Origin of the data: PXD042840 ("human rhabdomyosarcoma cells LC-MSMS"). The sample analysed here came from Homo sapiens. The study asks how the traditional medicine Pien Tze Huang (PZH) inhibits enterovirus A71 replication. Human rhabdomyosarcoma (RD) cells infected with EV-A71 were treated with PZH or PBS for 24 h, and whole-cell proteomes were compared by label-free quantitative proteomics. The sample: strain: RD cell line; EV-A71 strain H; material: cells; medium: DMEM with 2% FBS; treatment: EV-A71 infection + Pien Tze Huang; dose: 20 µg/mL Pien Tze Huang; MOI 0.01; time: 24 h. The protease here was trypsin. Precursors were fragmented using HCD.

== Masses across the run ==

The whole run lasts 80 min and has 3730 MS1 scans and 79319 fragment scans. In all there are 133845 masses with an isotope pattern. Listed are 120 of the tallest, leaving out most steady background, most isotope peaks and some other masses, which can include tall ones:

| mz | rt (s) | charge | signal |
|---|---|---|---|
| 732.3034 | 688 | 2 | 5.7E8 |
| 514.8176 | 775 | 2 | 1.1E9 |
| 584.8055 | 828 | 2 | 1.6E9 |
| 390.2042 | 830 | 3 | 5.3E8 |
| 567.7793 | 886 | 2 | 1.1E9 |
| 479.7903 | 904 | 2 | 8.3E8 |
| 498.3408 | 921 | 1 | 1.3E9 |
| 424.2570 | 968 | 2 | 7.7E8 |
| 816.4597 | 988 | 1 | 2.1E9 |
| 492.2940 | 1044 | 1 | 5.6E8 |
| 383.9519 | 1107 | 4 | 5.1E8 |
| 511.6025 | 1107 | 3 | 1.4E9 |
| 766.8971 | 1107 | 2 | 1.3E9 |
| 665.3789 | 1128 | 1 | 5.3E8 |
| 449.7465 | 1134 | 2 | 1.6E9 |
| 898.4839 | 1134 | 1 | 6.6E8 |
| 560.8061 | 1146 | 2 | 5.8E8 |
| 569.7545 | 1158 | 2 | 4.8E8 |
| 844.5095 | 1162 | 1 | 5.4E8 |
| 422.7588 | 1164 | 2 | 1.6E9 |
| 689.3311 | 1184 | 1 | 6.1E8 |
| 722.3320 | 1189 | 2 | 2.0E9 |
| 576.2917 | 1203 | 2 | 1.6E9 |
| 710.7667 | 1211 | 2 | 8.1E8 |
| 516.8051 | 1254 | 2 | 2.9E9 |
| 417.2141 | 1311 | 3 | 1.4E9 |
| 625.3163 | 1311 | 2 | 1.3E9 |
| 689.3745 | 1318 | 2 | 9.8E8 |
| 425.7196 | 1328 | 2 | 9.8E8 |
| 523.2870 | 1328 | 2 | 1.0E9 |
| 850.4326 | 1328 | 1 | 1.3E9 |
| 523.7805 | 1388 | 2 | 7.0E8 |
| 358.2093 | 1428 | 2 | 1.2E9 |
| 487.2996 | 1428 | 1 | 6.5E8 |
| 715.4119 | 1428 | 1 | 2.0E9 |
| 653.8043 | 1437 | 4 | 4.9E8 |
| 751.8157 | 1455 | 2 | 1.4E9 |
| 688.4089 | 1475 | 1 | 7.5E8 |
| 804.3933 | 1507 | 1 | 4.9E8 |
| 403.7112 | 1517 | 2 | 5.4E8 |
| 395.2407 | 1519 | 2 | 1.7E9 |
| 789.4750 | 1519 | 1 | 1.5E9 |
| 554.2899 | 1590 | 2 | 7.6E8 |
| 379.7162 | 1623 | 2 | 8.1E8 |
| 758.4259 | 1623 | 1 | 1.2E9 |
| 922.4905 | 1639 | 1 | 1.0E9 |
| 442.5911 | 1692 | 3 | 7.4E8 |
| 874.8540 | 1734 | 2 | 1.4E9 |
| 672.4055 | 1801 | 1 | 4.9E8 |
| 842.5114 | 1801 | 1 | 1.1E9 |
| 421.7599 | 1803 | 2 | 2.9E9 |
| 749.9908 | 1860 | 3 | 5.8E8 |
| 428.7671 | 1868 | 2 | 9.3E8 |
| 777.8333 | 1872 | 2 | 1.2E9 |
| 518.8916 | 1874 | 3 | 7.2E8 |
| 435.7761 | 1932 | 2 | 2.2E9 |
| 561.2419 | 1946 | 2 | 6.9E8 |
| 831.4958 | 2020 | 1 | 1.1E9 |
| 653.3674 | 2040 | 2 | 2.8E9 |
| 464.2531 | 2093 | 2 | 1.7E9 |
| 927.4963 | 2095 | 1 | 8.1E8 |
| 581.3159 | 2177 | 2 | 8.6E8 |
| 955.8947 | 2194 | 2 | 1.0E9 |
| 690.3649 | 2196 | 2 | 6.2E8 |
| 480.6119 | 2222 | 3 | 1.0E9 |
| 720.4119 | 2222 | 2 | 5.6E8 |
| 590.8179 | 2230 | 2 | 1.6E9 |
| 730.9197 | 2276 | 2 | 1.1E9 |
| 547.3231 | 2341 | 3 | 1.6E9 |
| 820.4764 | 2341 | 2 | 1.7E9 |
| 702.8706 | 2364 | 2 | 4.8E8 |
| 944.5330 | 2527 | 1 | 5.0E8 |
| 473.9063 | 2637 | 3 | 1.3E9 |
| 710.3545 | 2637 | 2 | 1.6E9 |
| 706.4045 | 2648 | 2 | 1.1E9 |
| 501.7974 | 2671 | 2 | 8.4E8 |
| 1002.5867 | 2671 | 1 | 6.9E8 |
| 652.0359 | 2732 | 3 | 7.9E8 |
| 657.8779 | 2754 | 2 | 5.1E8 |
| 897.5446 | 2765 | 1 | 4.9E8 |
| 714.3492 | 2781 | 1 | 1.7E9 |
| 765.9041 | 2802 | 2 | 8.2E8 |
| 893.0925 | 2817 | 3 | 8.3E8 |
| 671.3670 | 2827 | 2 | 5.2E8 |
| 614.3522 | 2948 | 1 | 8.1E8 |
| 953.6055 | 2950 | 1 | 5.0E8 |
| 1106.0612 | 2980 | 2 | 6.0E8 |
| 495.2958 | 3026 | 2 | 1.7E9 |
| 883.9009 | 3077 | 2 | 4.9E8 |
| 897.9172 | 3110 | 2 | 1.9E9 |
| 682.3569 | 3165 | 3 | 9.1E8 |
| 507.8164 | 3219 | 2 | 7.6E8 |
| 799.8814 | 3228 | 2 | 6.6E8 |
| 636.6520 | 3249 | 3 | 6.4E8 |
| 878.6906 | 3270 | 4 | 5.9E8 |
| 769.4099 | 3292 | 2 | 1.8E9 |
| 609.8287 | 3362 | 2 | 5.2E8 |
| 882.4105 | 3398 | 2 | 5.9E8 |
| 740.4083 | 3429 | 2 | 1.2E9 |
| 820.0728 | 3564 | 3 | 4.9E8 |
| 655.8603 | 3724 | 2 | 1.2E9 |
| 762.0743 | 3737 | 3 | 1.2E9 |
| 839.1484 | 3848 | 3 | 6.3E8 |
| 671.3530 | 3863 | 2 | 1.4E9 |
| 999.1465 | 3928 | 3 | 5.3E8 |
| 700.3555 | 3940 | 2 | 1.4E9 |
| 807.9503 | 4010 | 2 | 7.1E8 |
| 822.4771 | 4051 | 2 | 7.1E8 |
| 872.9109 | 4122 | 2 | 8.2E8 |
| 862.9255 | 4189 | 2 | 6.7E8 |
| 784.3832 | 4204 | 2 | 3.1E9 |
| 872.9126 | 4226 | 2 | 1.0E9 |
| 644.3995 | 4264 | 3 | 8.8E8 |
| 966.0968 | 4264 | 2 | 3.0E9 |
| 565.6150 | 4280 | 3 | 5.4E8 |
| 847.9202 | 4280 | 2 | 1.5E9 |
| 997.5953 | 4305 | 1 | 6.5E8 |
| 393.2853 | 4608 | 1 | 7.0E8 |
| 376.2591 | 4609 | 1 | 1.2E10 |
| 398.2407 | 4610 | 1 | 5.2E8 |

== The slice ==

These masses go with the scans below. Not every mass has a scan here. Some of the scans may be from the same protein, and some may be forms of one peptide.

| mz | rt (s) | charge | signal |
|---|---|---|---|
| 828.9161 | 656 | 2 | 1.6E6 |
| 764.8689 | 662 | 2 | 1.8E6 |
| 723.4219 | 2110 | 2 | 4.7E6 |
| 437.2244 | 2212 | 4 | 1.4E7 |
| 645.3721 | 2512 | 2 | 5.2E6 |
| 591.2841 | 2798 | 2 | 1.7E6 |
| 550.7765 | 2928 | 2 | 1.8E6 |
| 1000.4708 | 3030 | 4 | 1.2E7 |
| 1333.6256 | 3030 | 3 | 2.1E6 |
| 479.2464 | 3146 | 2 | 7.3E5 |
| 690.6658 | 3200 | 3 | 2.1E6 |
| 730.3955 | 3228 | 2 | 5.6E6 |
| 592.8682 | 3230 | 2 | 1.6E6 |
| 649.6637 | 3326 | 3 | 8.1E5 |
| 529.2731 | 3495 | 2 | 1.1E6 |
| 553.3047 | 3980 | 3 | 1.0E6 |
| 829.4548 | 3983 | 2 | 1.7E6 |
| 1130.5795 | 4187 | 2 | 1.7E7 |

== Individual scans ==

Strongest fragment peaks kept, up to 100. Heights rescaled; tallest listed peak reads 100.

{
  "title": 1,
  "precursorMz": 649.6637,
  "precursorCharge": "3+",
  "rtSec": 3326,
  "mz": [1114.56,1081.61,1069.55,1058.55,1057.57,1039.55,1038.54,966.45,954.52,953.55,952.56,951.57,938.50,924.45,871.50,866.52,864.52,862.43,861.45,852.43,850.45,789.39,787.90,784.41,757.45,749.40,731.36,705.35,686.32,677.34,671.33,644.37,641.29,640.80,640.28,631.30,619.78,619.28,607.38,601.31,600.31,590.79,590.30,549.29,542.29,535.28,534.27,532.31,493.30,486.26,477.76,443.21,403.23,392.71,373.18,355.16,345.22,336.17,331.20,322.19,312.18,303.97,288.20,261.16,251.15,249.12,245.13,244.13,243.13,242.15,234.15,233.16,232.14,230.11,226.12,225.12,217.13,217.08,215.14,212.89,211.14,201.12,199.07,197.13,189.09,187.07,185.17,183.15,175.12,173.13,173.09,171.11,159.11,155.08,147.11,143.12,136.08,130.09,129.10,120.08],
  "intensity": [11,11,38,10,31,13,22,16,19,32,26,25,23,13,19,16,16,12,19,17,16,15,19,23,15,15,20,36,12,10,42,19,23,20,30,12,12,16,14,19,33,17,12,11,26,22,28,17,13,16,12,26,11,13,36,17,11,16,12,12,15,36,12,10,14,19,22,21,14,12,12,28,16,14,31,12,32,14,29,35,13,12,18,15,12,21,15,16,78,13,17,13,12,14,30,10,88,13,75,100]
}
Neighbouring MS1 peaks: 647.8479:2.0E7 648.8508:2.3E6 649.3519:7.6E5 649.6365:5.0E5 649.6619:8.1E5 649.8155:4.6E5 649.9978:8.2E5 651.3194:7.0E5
Suggested sequence: DKELYTQN(deam)GILHMLDR
Probability correct: 99%
Protein: RNA polymerase II subunit A C-terminal domain phosphatase SSU72 (SSU72, Q9NP77)
Matched peaks: immonium Y 136.08; y1 175.12; b2-H2O 226.12; b2 244.13; y5^2 336.17; b3-H2O 355.16; b3 373.18; y6^2 392.71; y3 403.23; y8^2 477.76; b4 486.26; y4 534.27; y9^2 535.28; y10-H2O^2 590.30; y10-NH3^2 590.79; b5-H2O 631.30; y5 671.33; y12^2 731.36; y6 784.41; y13^2 787.90; y14^2 852.43; y8 954.52; y9 1069.55

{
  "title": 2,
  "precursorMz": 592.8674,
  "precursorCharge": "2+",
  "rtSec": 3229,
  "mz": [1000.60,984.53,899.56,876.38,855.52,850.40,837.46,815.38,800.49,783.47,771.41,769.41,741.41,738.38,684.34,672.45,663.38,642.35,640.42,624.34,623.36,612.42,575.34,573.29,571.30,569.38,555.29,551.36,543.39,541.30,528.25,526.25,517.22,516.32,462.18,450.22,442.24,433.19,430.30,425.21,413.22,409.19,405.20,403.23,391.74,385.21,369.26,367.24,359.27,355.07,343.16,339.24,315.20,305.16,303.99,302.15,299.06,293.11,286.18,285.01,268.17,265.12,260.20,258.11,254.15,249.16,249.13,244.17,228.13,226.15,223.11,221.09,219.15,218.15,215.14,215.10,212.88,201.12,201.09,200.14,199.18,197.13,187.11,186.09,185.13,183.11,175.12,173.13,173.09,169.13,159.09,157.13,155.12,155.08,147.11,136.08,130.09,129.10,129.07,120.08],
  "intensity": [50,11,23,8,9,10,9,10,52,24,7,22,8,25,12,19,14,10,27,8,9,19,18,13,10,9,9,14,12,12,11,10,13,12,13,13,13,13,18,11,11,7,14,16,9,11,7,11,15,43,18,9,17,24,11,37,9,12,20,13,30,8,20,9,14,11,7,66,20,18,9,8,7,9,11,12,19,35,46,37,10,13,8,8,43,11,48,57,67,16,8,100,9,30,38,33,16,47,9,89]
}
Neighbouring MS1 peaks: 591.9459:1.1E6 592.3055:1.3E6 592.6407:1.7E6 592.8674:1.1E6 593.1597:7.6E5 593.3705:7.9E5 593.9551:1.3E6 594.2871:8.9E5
Suggested sequence: AITVQEIAVLK
Probability correct: 99%
Protein: Pseudouridylate synthase 7 homolog (PUS7, Q96PZ0)
Matched peaks: y1-H2O 129.10; y1-NH3 130.09; y1 147.11; a2 157.13; b2 185.13; y2 260.20; b3-H2O 268.17; b3 286.18; y3 359.27; b4-H2O 367.24; y7-H2O^2 391.74; y4 430.30; y5 543.39; b6 642.35; y7-NH3 783.47; y7 800.49; y8 899.56; y9 1000.60

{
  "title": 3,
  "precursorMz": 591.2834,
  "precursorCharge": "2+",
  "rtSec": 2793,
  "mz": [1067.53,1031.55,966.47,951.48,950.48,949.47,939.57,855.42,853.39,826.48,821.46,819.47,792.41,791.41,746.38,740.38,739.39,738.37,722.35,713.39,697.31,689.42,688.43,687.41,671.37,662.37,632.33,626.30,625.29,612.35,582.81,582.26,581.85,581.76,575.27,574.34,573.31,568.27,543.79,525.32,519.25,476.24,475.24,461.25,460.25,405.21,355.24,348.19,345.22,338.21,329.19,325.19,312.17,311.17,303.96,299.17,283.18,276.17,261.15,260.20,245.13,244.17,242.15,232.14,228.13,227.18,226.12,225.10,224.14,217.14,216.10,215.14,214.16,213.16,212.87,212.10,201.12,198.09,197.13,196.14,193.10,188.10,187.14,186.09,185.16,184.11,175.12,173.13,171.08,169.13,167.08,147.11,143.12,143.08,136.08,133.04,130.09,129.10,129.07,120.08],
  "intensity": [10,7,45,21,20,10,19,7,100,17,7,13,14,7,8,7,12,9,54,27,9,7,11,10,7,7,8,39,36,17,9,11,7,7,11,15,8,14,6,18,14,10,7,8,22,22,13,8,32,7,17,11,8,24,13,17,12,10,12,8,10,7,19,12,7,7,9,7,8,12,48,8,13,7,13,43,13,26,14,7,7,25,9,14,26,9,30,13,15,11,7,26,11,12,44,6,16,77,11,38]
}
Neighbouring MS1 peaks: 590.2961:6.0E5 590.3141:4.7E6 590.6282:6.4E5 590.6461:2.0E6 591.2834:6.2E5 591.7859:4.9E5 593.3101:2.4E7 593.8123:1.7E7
Suggested sequence: NTIMFDDIGR
Probability correct: 90%
Protein: Ubiquitin-like domain-containing CTD phosphatase 1 (UBLCP1, Q8WVY7)
Matched peaks: immonium F 120.08; y1 175.12; a2 188.10; b2-H2O 198.09; b2 216.10; y2 232.14; b3-H2O 311.17; b3 329.19; y3 345.22; y4 460.25; y5 575.27; y6 722.35; y7 853.39; y8 966.47; y9 1067.53

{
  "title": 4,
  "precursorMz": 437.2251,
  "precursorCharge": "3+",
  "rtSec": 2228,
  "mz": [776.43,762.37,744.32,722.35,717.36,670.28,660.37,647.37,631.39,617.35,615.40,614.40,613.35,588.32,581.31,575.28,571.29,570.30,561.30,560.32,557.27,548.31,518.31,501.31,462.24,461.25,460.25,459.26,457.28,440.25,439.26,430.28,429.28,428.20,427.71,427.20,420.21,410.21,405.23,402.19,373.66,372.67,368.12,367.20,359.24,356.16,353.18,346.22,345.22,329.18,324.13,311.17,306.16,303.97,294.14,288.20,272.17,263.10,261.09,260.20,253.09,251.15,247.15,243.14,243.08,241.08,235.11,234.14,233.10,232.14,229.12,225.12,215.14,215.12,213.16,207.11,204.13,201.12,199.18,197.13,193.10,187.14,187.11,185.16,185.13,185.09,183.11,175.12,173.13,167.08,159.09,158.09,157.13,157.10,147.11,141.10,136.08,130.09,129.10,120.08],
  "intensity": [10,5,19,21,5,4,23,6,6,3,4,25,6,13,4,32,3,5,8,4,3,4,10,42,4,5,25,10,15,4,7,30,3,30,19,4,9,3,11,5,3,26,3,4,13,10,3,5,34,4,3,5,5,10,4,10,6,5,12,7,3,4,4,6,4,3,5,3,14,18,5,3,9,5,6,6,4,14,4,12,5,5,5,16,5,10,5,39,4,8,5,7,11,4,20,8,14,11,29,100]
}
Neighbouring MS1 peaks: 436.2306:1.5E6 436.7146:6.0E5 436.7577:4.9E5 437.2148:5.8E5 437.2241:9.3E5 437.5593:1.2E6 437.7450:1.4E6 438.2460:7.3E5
Relative to scan 3, this peptide measures about 128.10 Da heavier. The peaks in common include that scan's y1, y2, y3, y4, y5 and y6. Shifted by that mass: scan 3's b3 to 457.28 (b4 here).
Suggested sequence: KNTIMFDDIGR
Probability correct: 99%
Protein: Ubiquitin-like domain-containing CTD phosphatase 1 (UBLCP1, Q8WVY7)
Matched peaks: immonium F 120.08; y1-NH3 158.09; y1 175.12; y2-NH3 215.12; y2 232.14; y3 345.22; y7^2 427.20; b4-H2O 439.26; b4-NH3 440.25; b4 457.28; y4 460.25; y5-H2O 557.27; a5 560.32; b5-H2O 570.30; b5-NH3 571.29; y5 575.28; b5 588.32; y6 722.35
Probably co-isolated: EMLAAALR, charge 2, m/z 437.75; its peaks: b2 261.09; y2 288.20; y3 359.24; y4 430.28; y5 501.31; y6 614.40

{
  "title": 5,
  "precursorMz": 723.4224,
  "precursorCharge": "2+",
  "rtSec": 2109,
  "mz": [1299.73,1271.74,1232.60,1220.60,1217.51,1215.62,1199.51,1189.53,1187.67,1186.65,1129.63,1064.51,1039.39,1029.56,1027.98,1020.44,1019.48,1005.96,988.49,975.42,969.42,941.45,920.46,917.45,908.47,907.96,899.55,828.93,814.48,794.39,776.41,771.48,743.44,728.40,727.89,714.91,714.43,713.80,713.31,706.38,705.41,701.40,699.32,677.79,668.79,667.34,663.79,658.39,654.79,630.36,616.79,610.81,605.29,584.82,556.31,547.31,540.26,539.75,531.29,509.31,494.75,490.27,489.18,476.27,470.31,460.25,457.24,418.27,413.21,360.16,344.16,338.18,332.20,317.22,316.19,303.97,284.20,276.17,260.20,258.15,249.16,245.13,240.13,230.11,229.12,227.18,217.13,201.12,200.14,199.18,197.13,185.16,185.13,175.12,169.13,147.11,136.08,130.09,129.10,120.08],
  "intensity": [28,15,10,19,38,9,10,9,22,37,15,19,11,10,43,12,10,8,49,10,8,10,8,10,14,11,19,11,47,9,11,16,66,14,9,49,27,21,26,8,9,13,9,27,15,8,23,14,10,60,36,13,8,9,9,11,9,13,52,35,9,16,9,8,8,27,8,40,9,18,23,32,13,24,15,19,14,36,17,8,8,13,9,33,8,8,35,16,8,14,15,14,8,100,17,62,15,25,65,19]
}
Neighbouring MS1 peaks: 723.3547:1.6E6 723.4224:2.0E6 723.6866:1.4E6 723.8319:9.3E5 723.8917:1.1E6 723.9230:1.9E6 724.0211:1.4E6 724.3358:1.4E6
Suggested sequence: RLTVTSLQETGLK
Probability correct: 99%
Protein: Filamin-C (FLNC, Q14315)
Matched peaks: y1-H2O 129.10; y1-NH3 130.09; y1 147.11; y2 260.20; y3 317.22; y6^2 338.18; y4 418.27; b4 470.31; y5 547.31; b10-H2O^2 556.31; b11-H2O^2 584.82; b6 658.39; prec-H2O^2 714.43; prec-NH3^2 714.91; b7 771.48; b10 1129.63; b11 1186.65; y12-H2O 1271.74; b12 1299.73

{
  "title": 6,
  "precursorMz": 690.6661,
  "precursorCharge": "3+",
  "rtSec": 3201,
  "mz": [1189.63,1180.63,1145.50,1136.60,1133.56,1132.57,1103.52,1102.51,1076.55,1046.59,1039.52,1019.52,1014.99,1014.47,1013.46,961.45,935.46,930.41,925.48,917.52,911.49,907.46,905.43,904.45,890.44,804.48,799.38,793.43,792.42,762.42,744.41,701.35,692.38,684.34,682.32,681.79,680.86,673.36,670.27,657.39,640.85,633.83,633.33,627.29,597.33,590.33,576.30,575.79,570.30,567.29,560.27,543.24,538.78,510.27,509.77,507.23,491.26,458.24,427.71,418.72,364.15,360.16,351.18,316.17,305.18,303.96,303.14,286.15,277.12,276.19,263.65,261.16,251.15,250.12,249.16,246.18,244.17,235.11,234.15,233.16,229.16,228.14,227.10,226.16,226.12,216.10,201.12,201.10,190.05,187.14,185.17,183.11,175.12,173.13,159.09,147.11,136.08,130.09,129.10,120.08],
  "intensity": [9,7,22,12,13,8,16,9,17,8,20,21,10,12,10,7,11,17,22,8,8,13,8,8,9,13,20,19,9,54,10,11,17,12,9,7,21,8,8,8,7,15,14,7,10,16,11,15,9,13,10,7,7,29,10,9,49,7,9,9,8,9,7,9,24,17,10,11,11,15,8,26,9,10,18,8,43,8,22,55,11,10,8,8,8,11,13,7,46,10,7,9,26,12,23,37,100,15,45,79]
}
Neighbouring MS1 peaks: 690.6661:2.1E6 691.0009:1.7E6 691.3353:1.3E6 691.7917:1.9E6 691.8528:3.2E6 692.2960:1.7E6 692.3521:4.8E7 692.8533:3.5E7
Suggested sequence: LFTAHNN(deam)MTNYATVWASK
Probability correct: 80%
Other candidates: LFTAHN(deam)NMTNYATVWASK 15%
Protein: ATP-dependent RNA helicase A (DHX9, Q08211)
Matched peaks (first sequence): immonium F 120.08; y1-H2O 129.10; y1-NH3 130.09; immonium Y 136.08; y1 147.11; immonium W 159.09; internal TV-CO 173.13; internal TV-H2O 183.11; internal TV 201.12; internal TN 216.10; a2 233.16; y2 234.15; internal YA 235.11; b2 261.16; y3 305.18; y4 491.26; b9-H2O^2 507.23; b5 570.30; y5 590.33; y6-H2O 673.36; b12-NH3^2 681.79; b6 684.34; y7-H2O 744.41; y7 762.42; b7 799.38; y16^2 905.43; y8-H2O 907.46; y8 925.48; b8 930.41; b9-H2O 1013.46; y9 1039.52; b10 1145.50

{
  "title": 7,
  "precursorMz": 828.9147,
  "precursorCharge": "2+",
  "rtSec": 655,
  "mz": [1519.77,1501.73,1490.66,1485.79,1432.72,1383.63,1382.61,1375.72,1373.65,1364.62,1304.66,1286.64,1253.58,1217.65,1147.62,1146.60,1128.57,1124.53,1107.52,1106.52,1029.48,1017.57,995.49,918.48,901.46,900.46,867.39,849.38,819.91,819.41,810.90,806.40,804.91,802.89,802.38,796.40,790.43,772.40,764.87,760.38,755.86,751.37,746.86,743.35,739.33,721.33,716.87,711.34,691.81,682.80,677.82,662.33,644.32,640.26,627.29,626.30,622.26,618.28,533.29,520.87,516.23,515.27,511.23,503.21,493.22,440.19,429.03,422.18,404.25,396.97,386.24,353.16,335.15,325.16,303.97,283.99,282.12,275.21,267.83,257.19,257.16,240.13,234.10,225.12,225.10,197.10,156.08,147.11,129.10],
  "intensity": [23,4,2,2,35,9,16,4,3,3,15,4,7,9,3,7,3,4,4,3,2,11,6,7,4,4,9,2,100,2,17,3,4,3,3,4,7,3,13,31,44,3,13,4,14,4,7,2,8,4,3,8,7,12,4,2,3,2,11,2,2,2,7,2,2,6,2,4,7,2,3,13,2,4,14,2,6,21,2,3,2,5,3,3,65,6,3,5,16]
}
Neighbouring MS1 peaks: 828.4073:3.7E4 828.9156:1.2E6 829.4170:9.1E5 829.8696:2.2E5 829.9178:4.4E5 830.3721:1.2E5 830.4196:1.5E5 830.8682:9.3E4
Suggested sequence: HSGASAEVQKEEEKK
Probability correct: 99%
Protein: DnaJ homolog subfamily C member 7 (DNAJC7, Q99615)
Matched peaks: y1-H2O 129.10; y1 147.11; a2 197.10; b2 225.10; internal QK 257.16; y2-H2O 257.19; y2 275.21; b3 282.12; a4 325.16; b4-H2O 335.15; b4 353.16; y3-H2O 386.24; y3 404.25; b5-H2O 422.18; b5 440.19; b6-H2O 493.22; b6 511.23; y4-H2O 515.27; internal KEEE 516.23; y4 533.29; b12-H2O^2 618.28; b7-H2O 622.26; b12^2 627.29; b7 640.26; y5-H2O 644.32; y5 662.33; b13-H2O^2 682.80; b13^2 691.81; a8 711.34; y13^2 716.87; b8-H2O 721.33; b8 739.33; b14-H2O^2 746.86; y14-H2O^2 751.37; b14^2 755.86; y14^2 760.38; y6 790.43; prec-H2O^2 819.91; b9-H2O 849.38; b9 867.39; y7-H2O 900.46; y7-NH3 901.46; y7 918.48; b10 995.49; y8 1017.57; b11-H2O 1106.52; b11-H2O iso1 1107.52; b11 1124.53; y9-H2O 1128.57; y9 1146.60; y10 1217.65; b12 1253.58; y11-H2O 1286.64; y11 1304.66; b13-H2O 1364.62; y12 1375.72; b13 1382.61; y13 1432.72; y14-H2O 1501.73; y14 1519.77

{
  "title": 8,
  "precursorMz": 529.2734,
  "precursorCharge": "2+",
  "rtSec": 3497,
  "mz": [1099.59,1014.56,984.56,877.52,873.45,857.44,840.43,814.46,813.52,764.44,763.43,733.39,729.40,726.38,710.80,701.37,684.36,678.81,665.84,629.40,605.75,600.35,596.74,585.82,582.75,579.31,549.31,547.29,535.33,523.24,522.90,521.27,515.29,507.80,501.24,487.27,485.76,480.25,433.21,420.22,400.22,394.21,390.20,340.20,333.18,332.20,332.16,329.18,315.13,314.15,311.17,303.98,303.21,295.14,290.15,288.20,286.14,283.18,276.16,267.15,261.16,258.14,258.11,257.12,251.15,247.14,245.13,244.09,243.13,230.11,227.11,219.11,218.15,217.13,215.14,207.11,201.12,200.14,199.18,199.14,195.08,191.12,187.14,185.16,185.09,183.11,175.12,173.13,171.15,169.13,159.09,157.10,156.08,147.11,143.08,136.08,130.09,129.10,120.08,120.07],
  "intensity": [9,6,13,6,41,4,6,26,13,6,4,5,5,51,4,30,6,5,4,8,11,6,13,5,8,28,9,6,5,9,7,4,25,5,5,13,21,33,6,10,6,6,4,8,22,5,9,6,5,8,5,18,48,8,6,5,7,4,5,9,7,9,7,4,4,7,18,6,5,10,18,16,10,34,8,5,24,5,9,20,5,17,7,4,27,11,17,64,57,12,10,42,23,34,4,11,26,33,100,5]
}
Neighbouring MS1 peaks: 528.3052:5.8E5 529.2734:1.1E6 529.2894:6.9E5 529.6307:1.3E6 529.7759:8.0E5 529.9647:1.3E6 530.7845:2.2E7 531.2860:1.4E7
Suggested sequence: SPFFVFGEK
Probability correct: 99%
Protein: ATP-dependent RNA helicase A (DHX9, Q08211)
Matched peaks: immonium F 120.08; y1-H2O 129.10; y1-NH3 130.09; y1 147.11; a2 157.10; b2 185.09; y2-H2O 258.14; y2 276.16; b3-H2O 314.15; b3 332.16; y3 333.18; internal FFV 394.21; internal VFGE 433.21; y4 480.25; y8^2 485.76; y5 579.31; y6 726.38; y7 873.45

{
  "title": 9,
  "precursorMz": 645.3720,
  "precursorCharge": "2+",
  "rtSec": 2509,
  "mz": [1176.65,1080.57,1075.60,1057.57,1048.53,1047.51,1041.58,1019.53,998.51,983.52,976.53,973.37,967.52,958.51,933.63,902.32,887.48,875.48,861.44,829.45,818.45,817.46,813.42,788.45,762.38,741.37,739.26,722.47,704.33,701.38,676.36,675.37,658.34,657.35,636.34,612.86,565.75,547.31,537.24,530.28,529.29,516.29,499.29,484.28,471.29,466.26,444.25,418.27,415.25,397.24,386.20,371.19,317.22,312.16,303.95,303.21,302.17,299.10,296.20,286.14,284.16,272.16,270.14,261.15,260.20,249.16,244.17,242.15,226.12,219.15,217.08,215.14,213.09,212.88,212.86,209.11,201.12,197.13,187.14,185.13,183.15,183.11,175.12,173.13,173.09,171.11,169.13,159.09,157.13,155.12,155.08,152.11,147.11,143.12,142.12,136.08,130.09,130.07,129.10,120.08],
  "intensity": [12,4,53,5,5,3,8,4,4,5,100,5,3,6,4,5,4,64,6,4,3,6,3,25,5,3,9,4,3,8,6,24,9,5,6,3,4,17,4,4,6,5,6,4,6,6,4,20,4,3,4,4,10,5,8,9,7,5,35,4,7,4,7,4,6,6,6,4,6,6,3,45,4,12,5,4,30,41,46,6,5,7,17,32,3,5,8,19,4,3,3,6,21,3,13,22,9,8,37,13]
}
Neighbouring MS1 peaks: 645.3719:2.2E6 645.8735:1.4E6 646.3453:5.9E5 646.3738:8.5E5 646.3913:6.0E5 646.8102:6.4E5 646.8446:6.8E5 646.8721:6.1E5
Relative to scan 5, the neutral mass is about 156.10 Da lighter. Recurring here: scan 5's y1, y2, y3, y4 and y5.
Suggested sequence: LTVTSLQETGLK
Probability correct: 99%
Protein: Filamin-C (FLNC, Q14315)
Matched peaks: y1-H2O 129.10; y1-NH3 130.09; internal GL-CO 143.12; y1 147.11; internal GL 171.11; internal TV-CO 173.13; internal TV-H2O 183.11; a2 187.14; b2-H2O 197.13; internal TV 201.12; b2 215.14; internal LQ 242.15; y2 260.20; internal TVT-H2O 284.16; b3-H2O 296.20; internal TVT 302.17; y3 317.22; b4-H2O 397.24; b4 415.25; y4 418.27; b5-H2O 484.28; y5-H2O 529.29; y5-NH3 530.28; y5 547.31; y6-H2O 657.35; y6-NH3 658.34; y6 675.37; y7 788.45; y8 875.48; y9-H2O 958.51; y9 976.53; y10 1075.60; y11 1176.65

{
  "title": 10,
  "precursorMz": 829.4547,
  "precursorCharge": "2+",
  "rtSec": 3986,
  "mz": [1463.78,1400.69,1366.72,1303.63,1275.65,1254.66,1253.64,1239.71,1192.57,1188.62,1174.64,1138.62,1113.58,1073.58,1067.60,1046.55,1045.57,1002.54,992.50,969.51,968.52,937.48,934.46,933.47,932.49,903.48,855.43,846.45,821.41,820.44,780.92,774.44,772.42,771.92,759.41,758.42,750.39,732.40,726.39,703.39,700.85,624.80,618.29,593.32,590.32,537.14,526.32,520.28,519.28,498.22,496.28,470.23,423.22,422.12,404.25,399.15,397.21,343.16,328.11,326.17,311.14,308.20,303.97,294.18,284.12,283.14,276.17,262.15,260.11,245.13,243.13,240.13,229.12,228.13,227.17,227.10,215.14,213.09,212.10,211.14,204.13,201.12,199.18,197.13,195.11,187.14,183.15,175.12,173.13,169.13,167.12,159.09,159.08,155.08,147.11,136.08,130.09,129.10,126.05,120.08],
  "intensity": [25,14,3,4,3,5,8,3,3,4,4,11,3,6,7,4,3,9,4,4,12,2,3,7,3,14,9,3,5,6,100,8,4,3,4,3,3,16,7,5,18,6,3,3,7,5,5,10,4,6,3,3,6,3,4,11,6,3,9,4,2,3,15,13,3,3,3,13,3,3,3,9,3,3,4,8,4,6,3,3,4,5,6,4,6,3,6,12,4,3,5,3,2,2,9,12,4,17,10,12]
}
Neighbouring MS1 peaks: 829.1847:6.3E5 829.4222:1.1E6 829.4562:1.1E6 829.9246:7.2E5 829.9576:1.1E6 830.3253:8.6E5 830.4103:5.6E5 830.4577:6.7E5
Suggested sequence: PPPLDAVIEAEHTLR
Probability correct: 99%
Protein: ATP-dependent RNA helicase A (DHX9, Q08211)
Matched peaks: a2 167.12; y1 175.12; b2 195.11; internal PPL 308.20; internal PLD 326.17; internal PLDA 397.21; internal PPLD 423.22; internal PLDAV 496.28; b5 520.28; y4 526.32; y6 726.39; y13^2 732.40; y14-H2O^2 771.92; y14-H2O^2 iso1 772.42; y14^2 780.92; prec-H2O^2 820.44; y7 855.43; y8 968.52; y9 1067.60; y10 1138.62; y11 1253.64; y13 1463.78

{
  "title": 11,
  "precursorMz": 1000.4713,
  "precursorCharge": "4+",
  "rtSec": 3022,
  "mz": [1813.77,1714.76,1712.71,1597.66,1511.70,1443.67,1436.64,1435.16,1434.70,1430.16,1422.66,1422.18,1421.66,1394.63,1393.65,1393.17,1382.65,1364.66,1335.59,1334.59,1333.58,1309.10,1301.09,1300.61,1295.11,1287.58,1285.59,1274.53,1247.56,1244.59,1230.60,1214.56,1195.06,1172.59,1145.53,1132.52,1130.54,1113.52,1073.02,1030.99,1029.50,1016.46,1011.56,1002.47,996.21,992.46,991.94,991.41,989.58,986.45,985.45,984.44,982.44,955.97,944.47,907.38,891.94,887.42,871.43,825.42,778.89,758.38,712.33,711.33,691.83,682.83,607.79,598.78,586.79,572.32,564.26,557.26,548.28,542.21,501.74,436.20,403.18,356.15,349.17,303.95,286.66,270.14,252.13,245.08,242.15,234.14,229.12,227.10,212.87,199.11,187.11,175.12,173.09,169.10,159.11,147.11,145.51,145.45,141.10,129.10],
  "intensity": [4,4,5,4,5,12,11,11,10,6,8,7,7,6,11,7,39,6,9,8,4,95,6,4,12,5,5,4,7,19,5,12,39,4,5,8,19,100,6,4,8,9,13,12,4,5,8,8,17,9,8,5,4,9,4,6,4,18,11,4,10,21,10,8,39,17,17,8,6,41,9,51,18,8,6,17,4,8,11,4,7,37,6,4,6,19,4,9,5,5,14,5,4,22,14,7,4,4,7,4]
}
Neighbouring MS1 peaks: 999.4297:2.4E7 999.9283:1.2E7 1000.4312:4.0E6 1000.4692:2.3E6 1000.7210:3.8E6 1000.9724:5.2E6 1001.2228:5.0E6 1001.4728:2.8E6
Suggested sequence: RYVEPPEMIGPMRPEQFSDEVEPATPEEGEPATQR
Probability correct: 99%
Protein: G antigen 13 (GAGE13, Q4V321) (or a close relative)
Matched peaks: internal PA-CO 141.10; internal PA 169.10; internal AT 173.09; y1 175.12; internal TP 199.11; internal EP 227.10; internal VE 229.12; internal DE 245.08; internal PAT-H2O 252.13; internal PAT 270.14; y5^2 286.66; internal PEE 356.15; b8^2 501.74; internal PEEGE 542.21; b4 548.28; y10^2 557.26; y5 572.32; b10^2 586.79; y11-H2O^2 598.78; y11^2 607.79; y13-H2O^2 682.83; y13^2 691.83; y7 758.38; b13^2 778.89; b7 871.43; y8 887.42; b15^2 891.94; b16^2 955.97; b8-NH3 985.45; b8-NH3 iso1 986.45; prec-NH3^4 996.21; b8 1002.47; y9 1016.46; b17^2 1029.50; b18^2 1073.02; y10 1113.52; b19^2 1130.54; b20^2 1195.06; y11 1214.56; b21^2 1244.59; y12 1285.59; b22^2 1309.10; y13 1382.65; b25-NH3^2 1435.16; b25^2 1443.67; y14 1511.70

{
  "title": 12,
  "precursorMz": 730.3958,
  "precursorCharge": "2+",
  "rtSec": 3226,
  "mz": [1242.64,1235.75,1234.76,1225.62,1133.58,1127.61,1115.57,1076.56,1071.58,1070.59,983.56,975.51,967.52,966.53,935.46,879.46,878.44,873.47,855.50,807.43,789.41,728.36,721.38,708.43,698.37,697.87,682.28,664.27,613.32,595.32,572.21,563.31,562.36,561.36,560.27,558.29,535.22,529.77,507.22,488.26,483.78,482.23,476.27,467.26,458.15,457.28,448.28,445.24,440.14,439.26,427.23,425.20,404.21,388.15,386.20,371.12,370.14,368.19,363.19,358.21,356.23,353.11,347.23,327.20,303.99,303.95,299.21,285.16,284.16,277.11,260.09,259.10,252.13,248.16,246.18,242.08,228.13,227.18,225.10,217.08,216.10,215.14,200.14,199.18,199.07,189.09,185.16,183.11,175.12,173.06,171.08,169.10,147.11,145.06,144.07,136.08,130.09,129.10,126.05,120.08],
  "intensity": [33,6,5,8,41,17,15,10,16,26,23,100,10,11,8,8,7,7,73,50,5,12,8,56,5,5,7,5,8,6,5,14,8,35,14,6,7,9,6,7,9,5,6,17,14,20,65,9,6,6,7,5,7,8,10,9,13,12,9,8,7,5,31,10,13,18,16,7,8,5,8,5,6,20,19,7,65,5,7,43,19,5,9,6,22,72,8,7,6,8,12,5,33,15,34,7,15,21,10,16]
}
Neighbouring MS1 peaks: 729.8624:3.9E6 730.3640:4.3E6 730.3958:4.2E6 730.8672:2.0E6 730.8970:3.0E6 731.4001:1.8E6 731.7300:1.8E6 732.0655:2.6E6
Suggested sequence: GGLVGTPAPFSIDTK
Probability correct: 99%
Protein: Filamin-C (FLNC, Q14315)
Matched peaks: immonium F 120.08; y1-H2O 129.10; y1-NH3 130.09; y1 147.11; a3 200.14; b3 228.13; y2 248.16; a4 299.21; b4 327.20; y3 363.19; y7^2 404.21; internal PFSI 445.24; b6-H2O 467.26; y4 476.27; y9^2 488.26; y10-H2O^2 529.77; y11-H2O^2 558.29; internal PFSID 560.27; y5 563.31; prec-H2O^2 721.38; y7-H2O 789.41; y7 807.43; b10-H2O 879.46; y9 975.51; y10 1076.56; y11-H2O 1115.57; y11 1133.58

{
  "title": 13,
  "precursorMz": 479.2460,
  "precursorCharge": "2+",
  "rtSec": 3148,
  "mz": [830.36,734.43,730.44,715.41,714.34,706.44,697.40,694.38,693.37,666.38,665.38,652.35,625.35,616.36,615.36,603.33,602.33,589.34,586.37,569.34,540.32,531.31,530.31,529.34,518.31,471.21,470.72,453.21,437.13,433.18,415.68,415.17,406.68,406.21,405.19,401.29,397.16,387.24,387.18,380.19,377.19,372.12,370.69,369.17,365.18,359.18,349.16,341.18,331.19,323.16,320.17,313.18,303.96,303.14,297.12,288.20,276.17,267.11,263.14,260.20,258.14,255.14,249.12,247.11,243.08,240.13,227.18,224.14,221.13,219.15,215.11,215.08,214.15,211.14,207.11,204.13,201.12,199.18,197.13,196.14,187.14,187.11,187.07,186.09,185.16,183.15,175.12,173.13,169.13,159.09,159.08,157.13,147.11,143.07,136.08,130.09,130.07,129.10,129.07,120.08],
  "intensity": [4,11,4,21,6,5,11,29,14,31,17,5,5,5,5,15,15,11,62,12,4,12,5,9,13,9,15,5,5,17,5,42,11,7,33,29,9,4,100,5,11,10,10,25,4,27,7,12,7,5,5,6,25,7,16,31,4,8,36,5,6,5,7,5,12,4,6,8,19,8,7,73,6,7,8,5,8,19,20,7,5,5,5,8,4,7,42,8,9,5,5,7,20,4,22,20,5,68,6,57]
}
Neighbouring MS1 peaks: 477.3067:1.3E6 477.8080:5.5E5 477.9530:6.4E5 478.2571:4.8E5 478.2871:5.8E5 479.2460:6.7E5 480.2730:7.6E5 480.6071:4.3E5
Suggested sequence: C(pyrocam)VEGQLLR
Probability correct: 75%
Other candidates: other 25%
Protein: Pseudouridylate synthase 7 homolog (PUS7, Q96PZ0), if the peptide is right
Matched peaks: y1 175.12; a2 215.08; b2 243.08; y2 288.20; b3 372.12; y3 401.29; prec-NH3^2 470.72; y4 529.34; y5-NH3 569.34; y5 586.37; y6-H2O 697.40; y6 715.41

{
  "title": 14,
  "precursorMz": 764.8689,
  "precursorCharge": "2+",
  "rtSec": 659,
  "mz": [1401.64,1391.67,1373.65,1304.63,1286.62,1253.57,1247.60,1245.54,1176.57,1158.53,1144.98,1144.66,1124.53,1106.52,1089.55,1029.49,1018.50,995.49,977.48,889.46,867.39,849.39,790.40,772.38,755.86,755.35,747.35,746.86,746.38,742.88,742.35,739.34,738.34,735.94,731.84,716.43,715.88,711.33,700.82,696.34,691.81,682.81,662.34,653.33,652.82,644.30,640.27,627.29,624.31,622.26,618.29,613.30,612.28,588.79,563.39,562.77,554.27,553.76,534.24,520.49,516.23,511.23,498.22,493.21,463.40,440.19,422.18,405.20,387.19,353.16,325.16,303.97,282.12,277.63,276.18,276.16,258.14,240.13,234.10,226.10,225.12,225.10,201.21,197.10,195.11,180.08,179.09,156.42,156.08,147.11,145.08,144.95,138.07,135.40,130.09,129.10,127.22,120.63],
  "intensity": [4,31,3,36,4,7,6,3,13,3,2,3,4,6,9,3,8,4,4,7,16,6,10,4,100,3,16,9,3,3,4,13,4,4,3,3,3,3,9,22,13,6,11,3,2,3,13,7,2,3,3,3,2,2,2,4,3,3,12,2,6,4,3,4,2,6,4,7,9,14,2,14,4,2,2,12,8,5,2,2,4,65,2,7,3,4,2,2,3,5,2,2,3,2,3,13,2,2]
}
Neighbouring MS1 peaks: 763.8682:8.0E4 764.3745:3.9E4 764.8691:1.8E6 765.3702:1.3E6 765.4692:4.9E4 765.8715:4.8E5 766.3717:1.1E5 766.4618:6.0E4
Against scan 7, the neutral mass is about 128.09 Da lighter. The peaks in common include scan 7's b8, b9, b10, b11, b12, b12^2, b13^2 and y1. Shifted by that mass: that scan's y3 to 276.16 (y2 here), y4 to 405.20 (y3 here), y5 to 534.24 (y4 here), y6 to 662.34 (y5 here), y7 to 790.40 (y6 here).
Suggested sequence: HSGASAEVQKEEEK
Probability correct: 99%
Protein: DnaJ homolog subfamily C member 7 (DNAJC7, Q99615)
Matched peaks: y1-H2O 129.10; y1-NH3 130.09; y1 147.11; a2 197.10; b2 225.10; y2-H2O 258.14; y2 276.16; b3 282.12; a4 325.16; b4 353.16; y3-H2O 387.19; y3 405.20; b5-H2O 422.18; b5 440.19; b6-H2O 493.21; b6 511.23; y4-H2O 516.23; y4 534.24; b11-H2O^2 553.76; b11-H2O^2 iso1 554.27; b11^2 562.77; y10^2 588.79; b12-H2O^2 618.29; b7-H2O 622.26; y11^2 624.31; b12^2 627.29; b7 640.27; y12-NH3^2 644.30; y12^2 652.82; y12^2 iso1 653.33; y5 662.34; b13-H2O^2 682.81; b13^2 691.81; y13^2 696.34; b8 739.34; prec-H2O^2 755.86; y6-H2O 772.38; y6 790.40; b9-H2O 849.39; b9 867.39; y7 889.46; b10-H2O 977.48; b10 995.49; y8 1018.50; y9 1089.55; b11-H2O 1106.52; b11 1124.53; y10 1176.57; y11 1247.60; b12 1253.57; y12-H2O 1286.62; y12 1304.63; y13-H2O 1373.65; y13 1391.67

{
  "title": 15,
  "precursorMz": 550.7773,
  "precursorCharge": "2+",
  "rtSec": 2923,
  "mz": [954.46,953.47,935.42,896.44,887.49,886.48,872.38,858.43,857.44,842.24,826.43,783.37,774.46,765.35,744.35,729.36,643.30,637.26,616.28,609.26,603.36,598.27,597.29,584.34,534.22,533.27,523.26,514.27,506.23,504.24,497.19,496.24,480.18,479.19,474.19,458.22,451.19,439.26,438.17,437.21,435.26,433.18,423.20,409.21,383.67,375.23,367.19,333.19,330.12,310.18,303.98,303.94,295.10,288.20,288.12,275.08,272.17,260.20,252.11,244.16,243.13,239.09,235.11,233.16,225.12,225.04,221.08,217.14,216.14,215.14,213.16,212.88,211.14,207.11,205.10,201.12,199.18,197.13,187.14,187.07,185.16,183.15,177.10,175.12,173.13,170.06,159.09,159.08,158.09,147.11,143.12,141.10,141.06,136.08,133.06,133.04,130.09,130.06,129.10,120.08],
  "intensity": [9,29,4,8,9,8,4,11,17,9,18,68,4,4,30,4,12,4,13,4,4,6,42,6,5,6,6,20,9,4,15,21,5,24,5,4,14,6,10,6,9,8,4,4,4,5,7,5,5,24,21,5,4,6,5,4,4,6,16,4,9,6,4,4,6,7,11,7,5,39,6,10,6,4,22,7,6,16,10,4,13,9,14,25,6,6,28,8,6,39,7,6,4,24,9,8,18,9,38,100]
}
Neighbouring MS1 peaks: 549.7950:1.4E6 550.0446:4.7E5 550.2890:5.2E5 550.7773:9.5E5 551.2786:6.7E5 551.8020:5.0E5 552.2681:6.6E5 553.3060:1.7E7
Suggested sequence: FGIWTGEYK
Probability correct: 99%
Protein: Zinc finger CCHC domain-containing protein 3 (ZCCHC3, Q9NUD5)
Matched peaks: immonium F 120.08; y1-H2O 129.10; y1-NH3 130.09; immonium Y 136.08; y1 147.11; immonium W 159.09; a2 177.10; b2 205.10; internal TGE 288.12; y2 310.18; y6-NH3^2 383.67; y4 496.24; y5 597.29; y6-H2O 765.35; y6 783.37; y8 953.47

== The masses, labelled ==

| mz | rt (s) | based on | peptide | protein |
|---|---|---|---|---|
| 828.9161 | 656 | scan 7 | HSGASAEVQKEEEKK | DNAJC7 |
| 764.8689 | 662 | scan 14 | HSGASAEVQKEEEK | DNAJC7 |
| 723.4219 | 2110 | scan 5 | RLTVTSLQETGLK | FLNC |
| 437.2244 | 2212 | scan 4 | KNTIMFDDIGR | UBLCP1 |
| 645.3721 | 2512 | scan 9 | LTVTSLQETGLK | FLNC |
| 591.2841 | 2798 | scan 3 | NTIMFDDIGR | UBLCP1 |
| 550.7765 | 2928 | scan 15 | FGIWTGEYK | ZCCHC3 |
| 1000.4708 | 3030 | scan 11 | RYVEPPEMIGPMRPEQFSDEVEPATPEEGEPATQR | GAGE13 (or a close relative) |
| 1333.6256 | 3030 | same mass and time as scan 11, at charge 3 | RYVEPPEMIGPMRPEQFSDEVEPATPEEGEPATQR | GAGE13 (or a close relative) |
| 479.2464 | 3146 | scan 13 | C(pyrocam)VEGQLLR (uncertain) | PUS7, if the peptide is right |
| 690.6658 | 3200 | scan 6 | LFTAHNN(deam)MTNYATVWASK (site uncertain) | DHX9 |
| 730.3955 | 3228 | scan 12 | GGLVGTPAPFSIDTK | FLNC |
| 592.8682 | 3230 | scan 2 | AITVQEIAVLK | PUS7 |
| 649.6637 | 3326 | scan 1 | DKELYTQN(deam)GILHMLDR | SSU72 |
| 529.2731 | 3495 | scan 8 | SPFFVFGEK | DHX9 |
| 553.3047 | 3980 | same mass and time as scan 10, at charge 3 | PPPLDAVIEAEHTLR | DHX9 |
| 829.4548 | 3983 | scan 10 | PPPLDAVIEAEHTLR | DHX9 |
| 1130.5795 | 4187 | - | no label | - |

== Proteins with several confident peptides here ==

- Scans 3 and 4: 2 peptides of Ubiquitin-like domain-containing CTD phosphatase 1 (UBLCP1, Q8WVY7). These scans cover residues 246-256 of its 318 residues.
- Scans 5, 9 and 12: 3 peptides of Filamin-C (FLNC, Q14315). These scans cover residues 1074-1088 and 2410-2422 of its 2725 residues.
- Scans 6, 8 and 10: 3 peptides of ATP-dependent RNA helicase A (DHX9, Q08211). These scans cover residues 738-755, 823-837 and 1040-1048 of its 1270 residues.
- Scans 7 and 14: 2 peptides of DnaJ homolog subfamily C member 7 (DNAJC7, Q99615). These scans cover residues 413-427 of its 494 residues.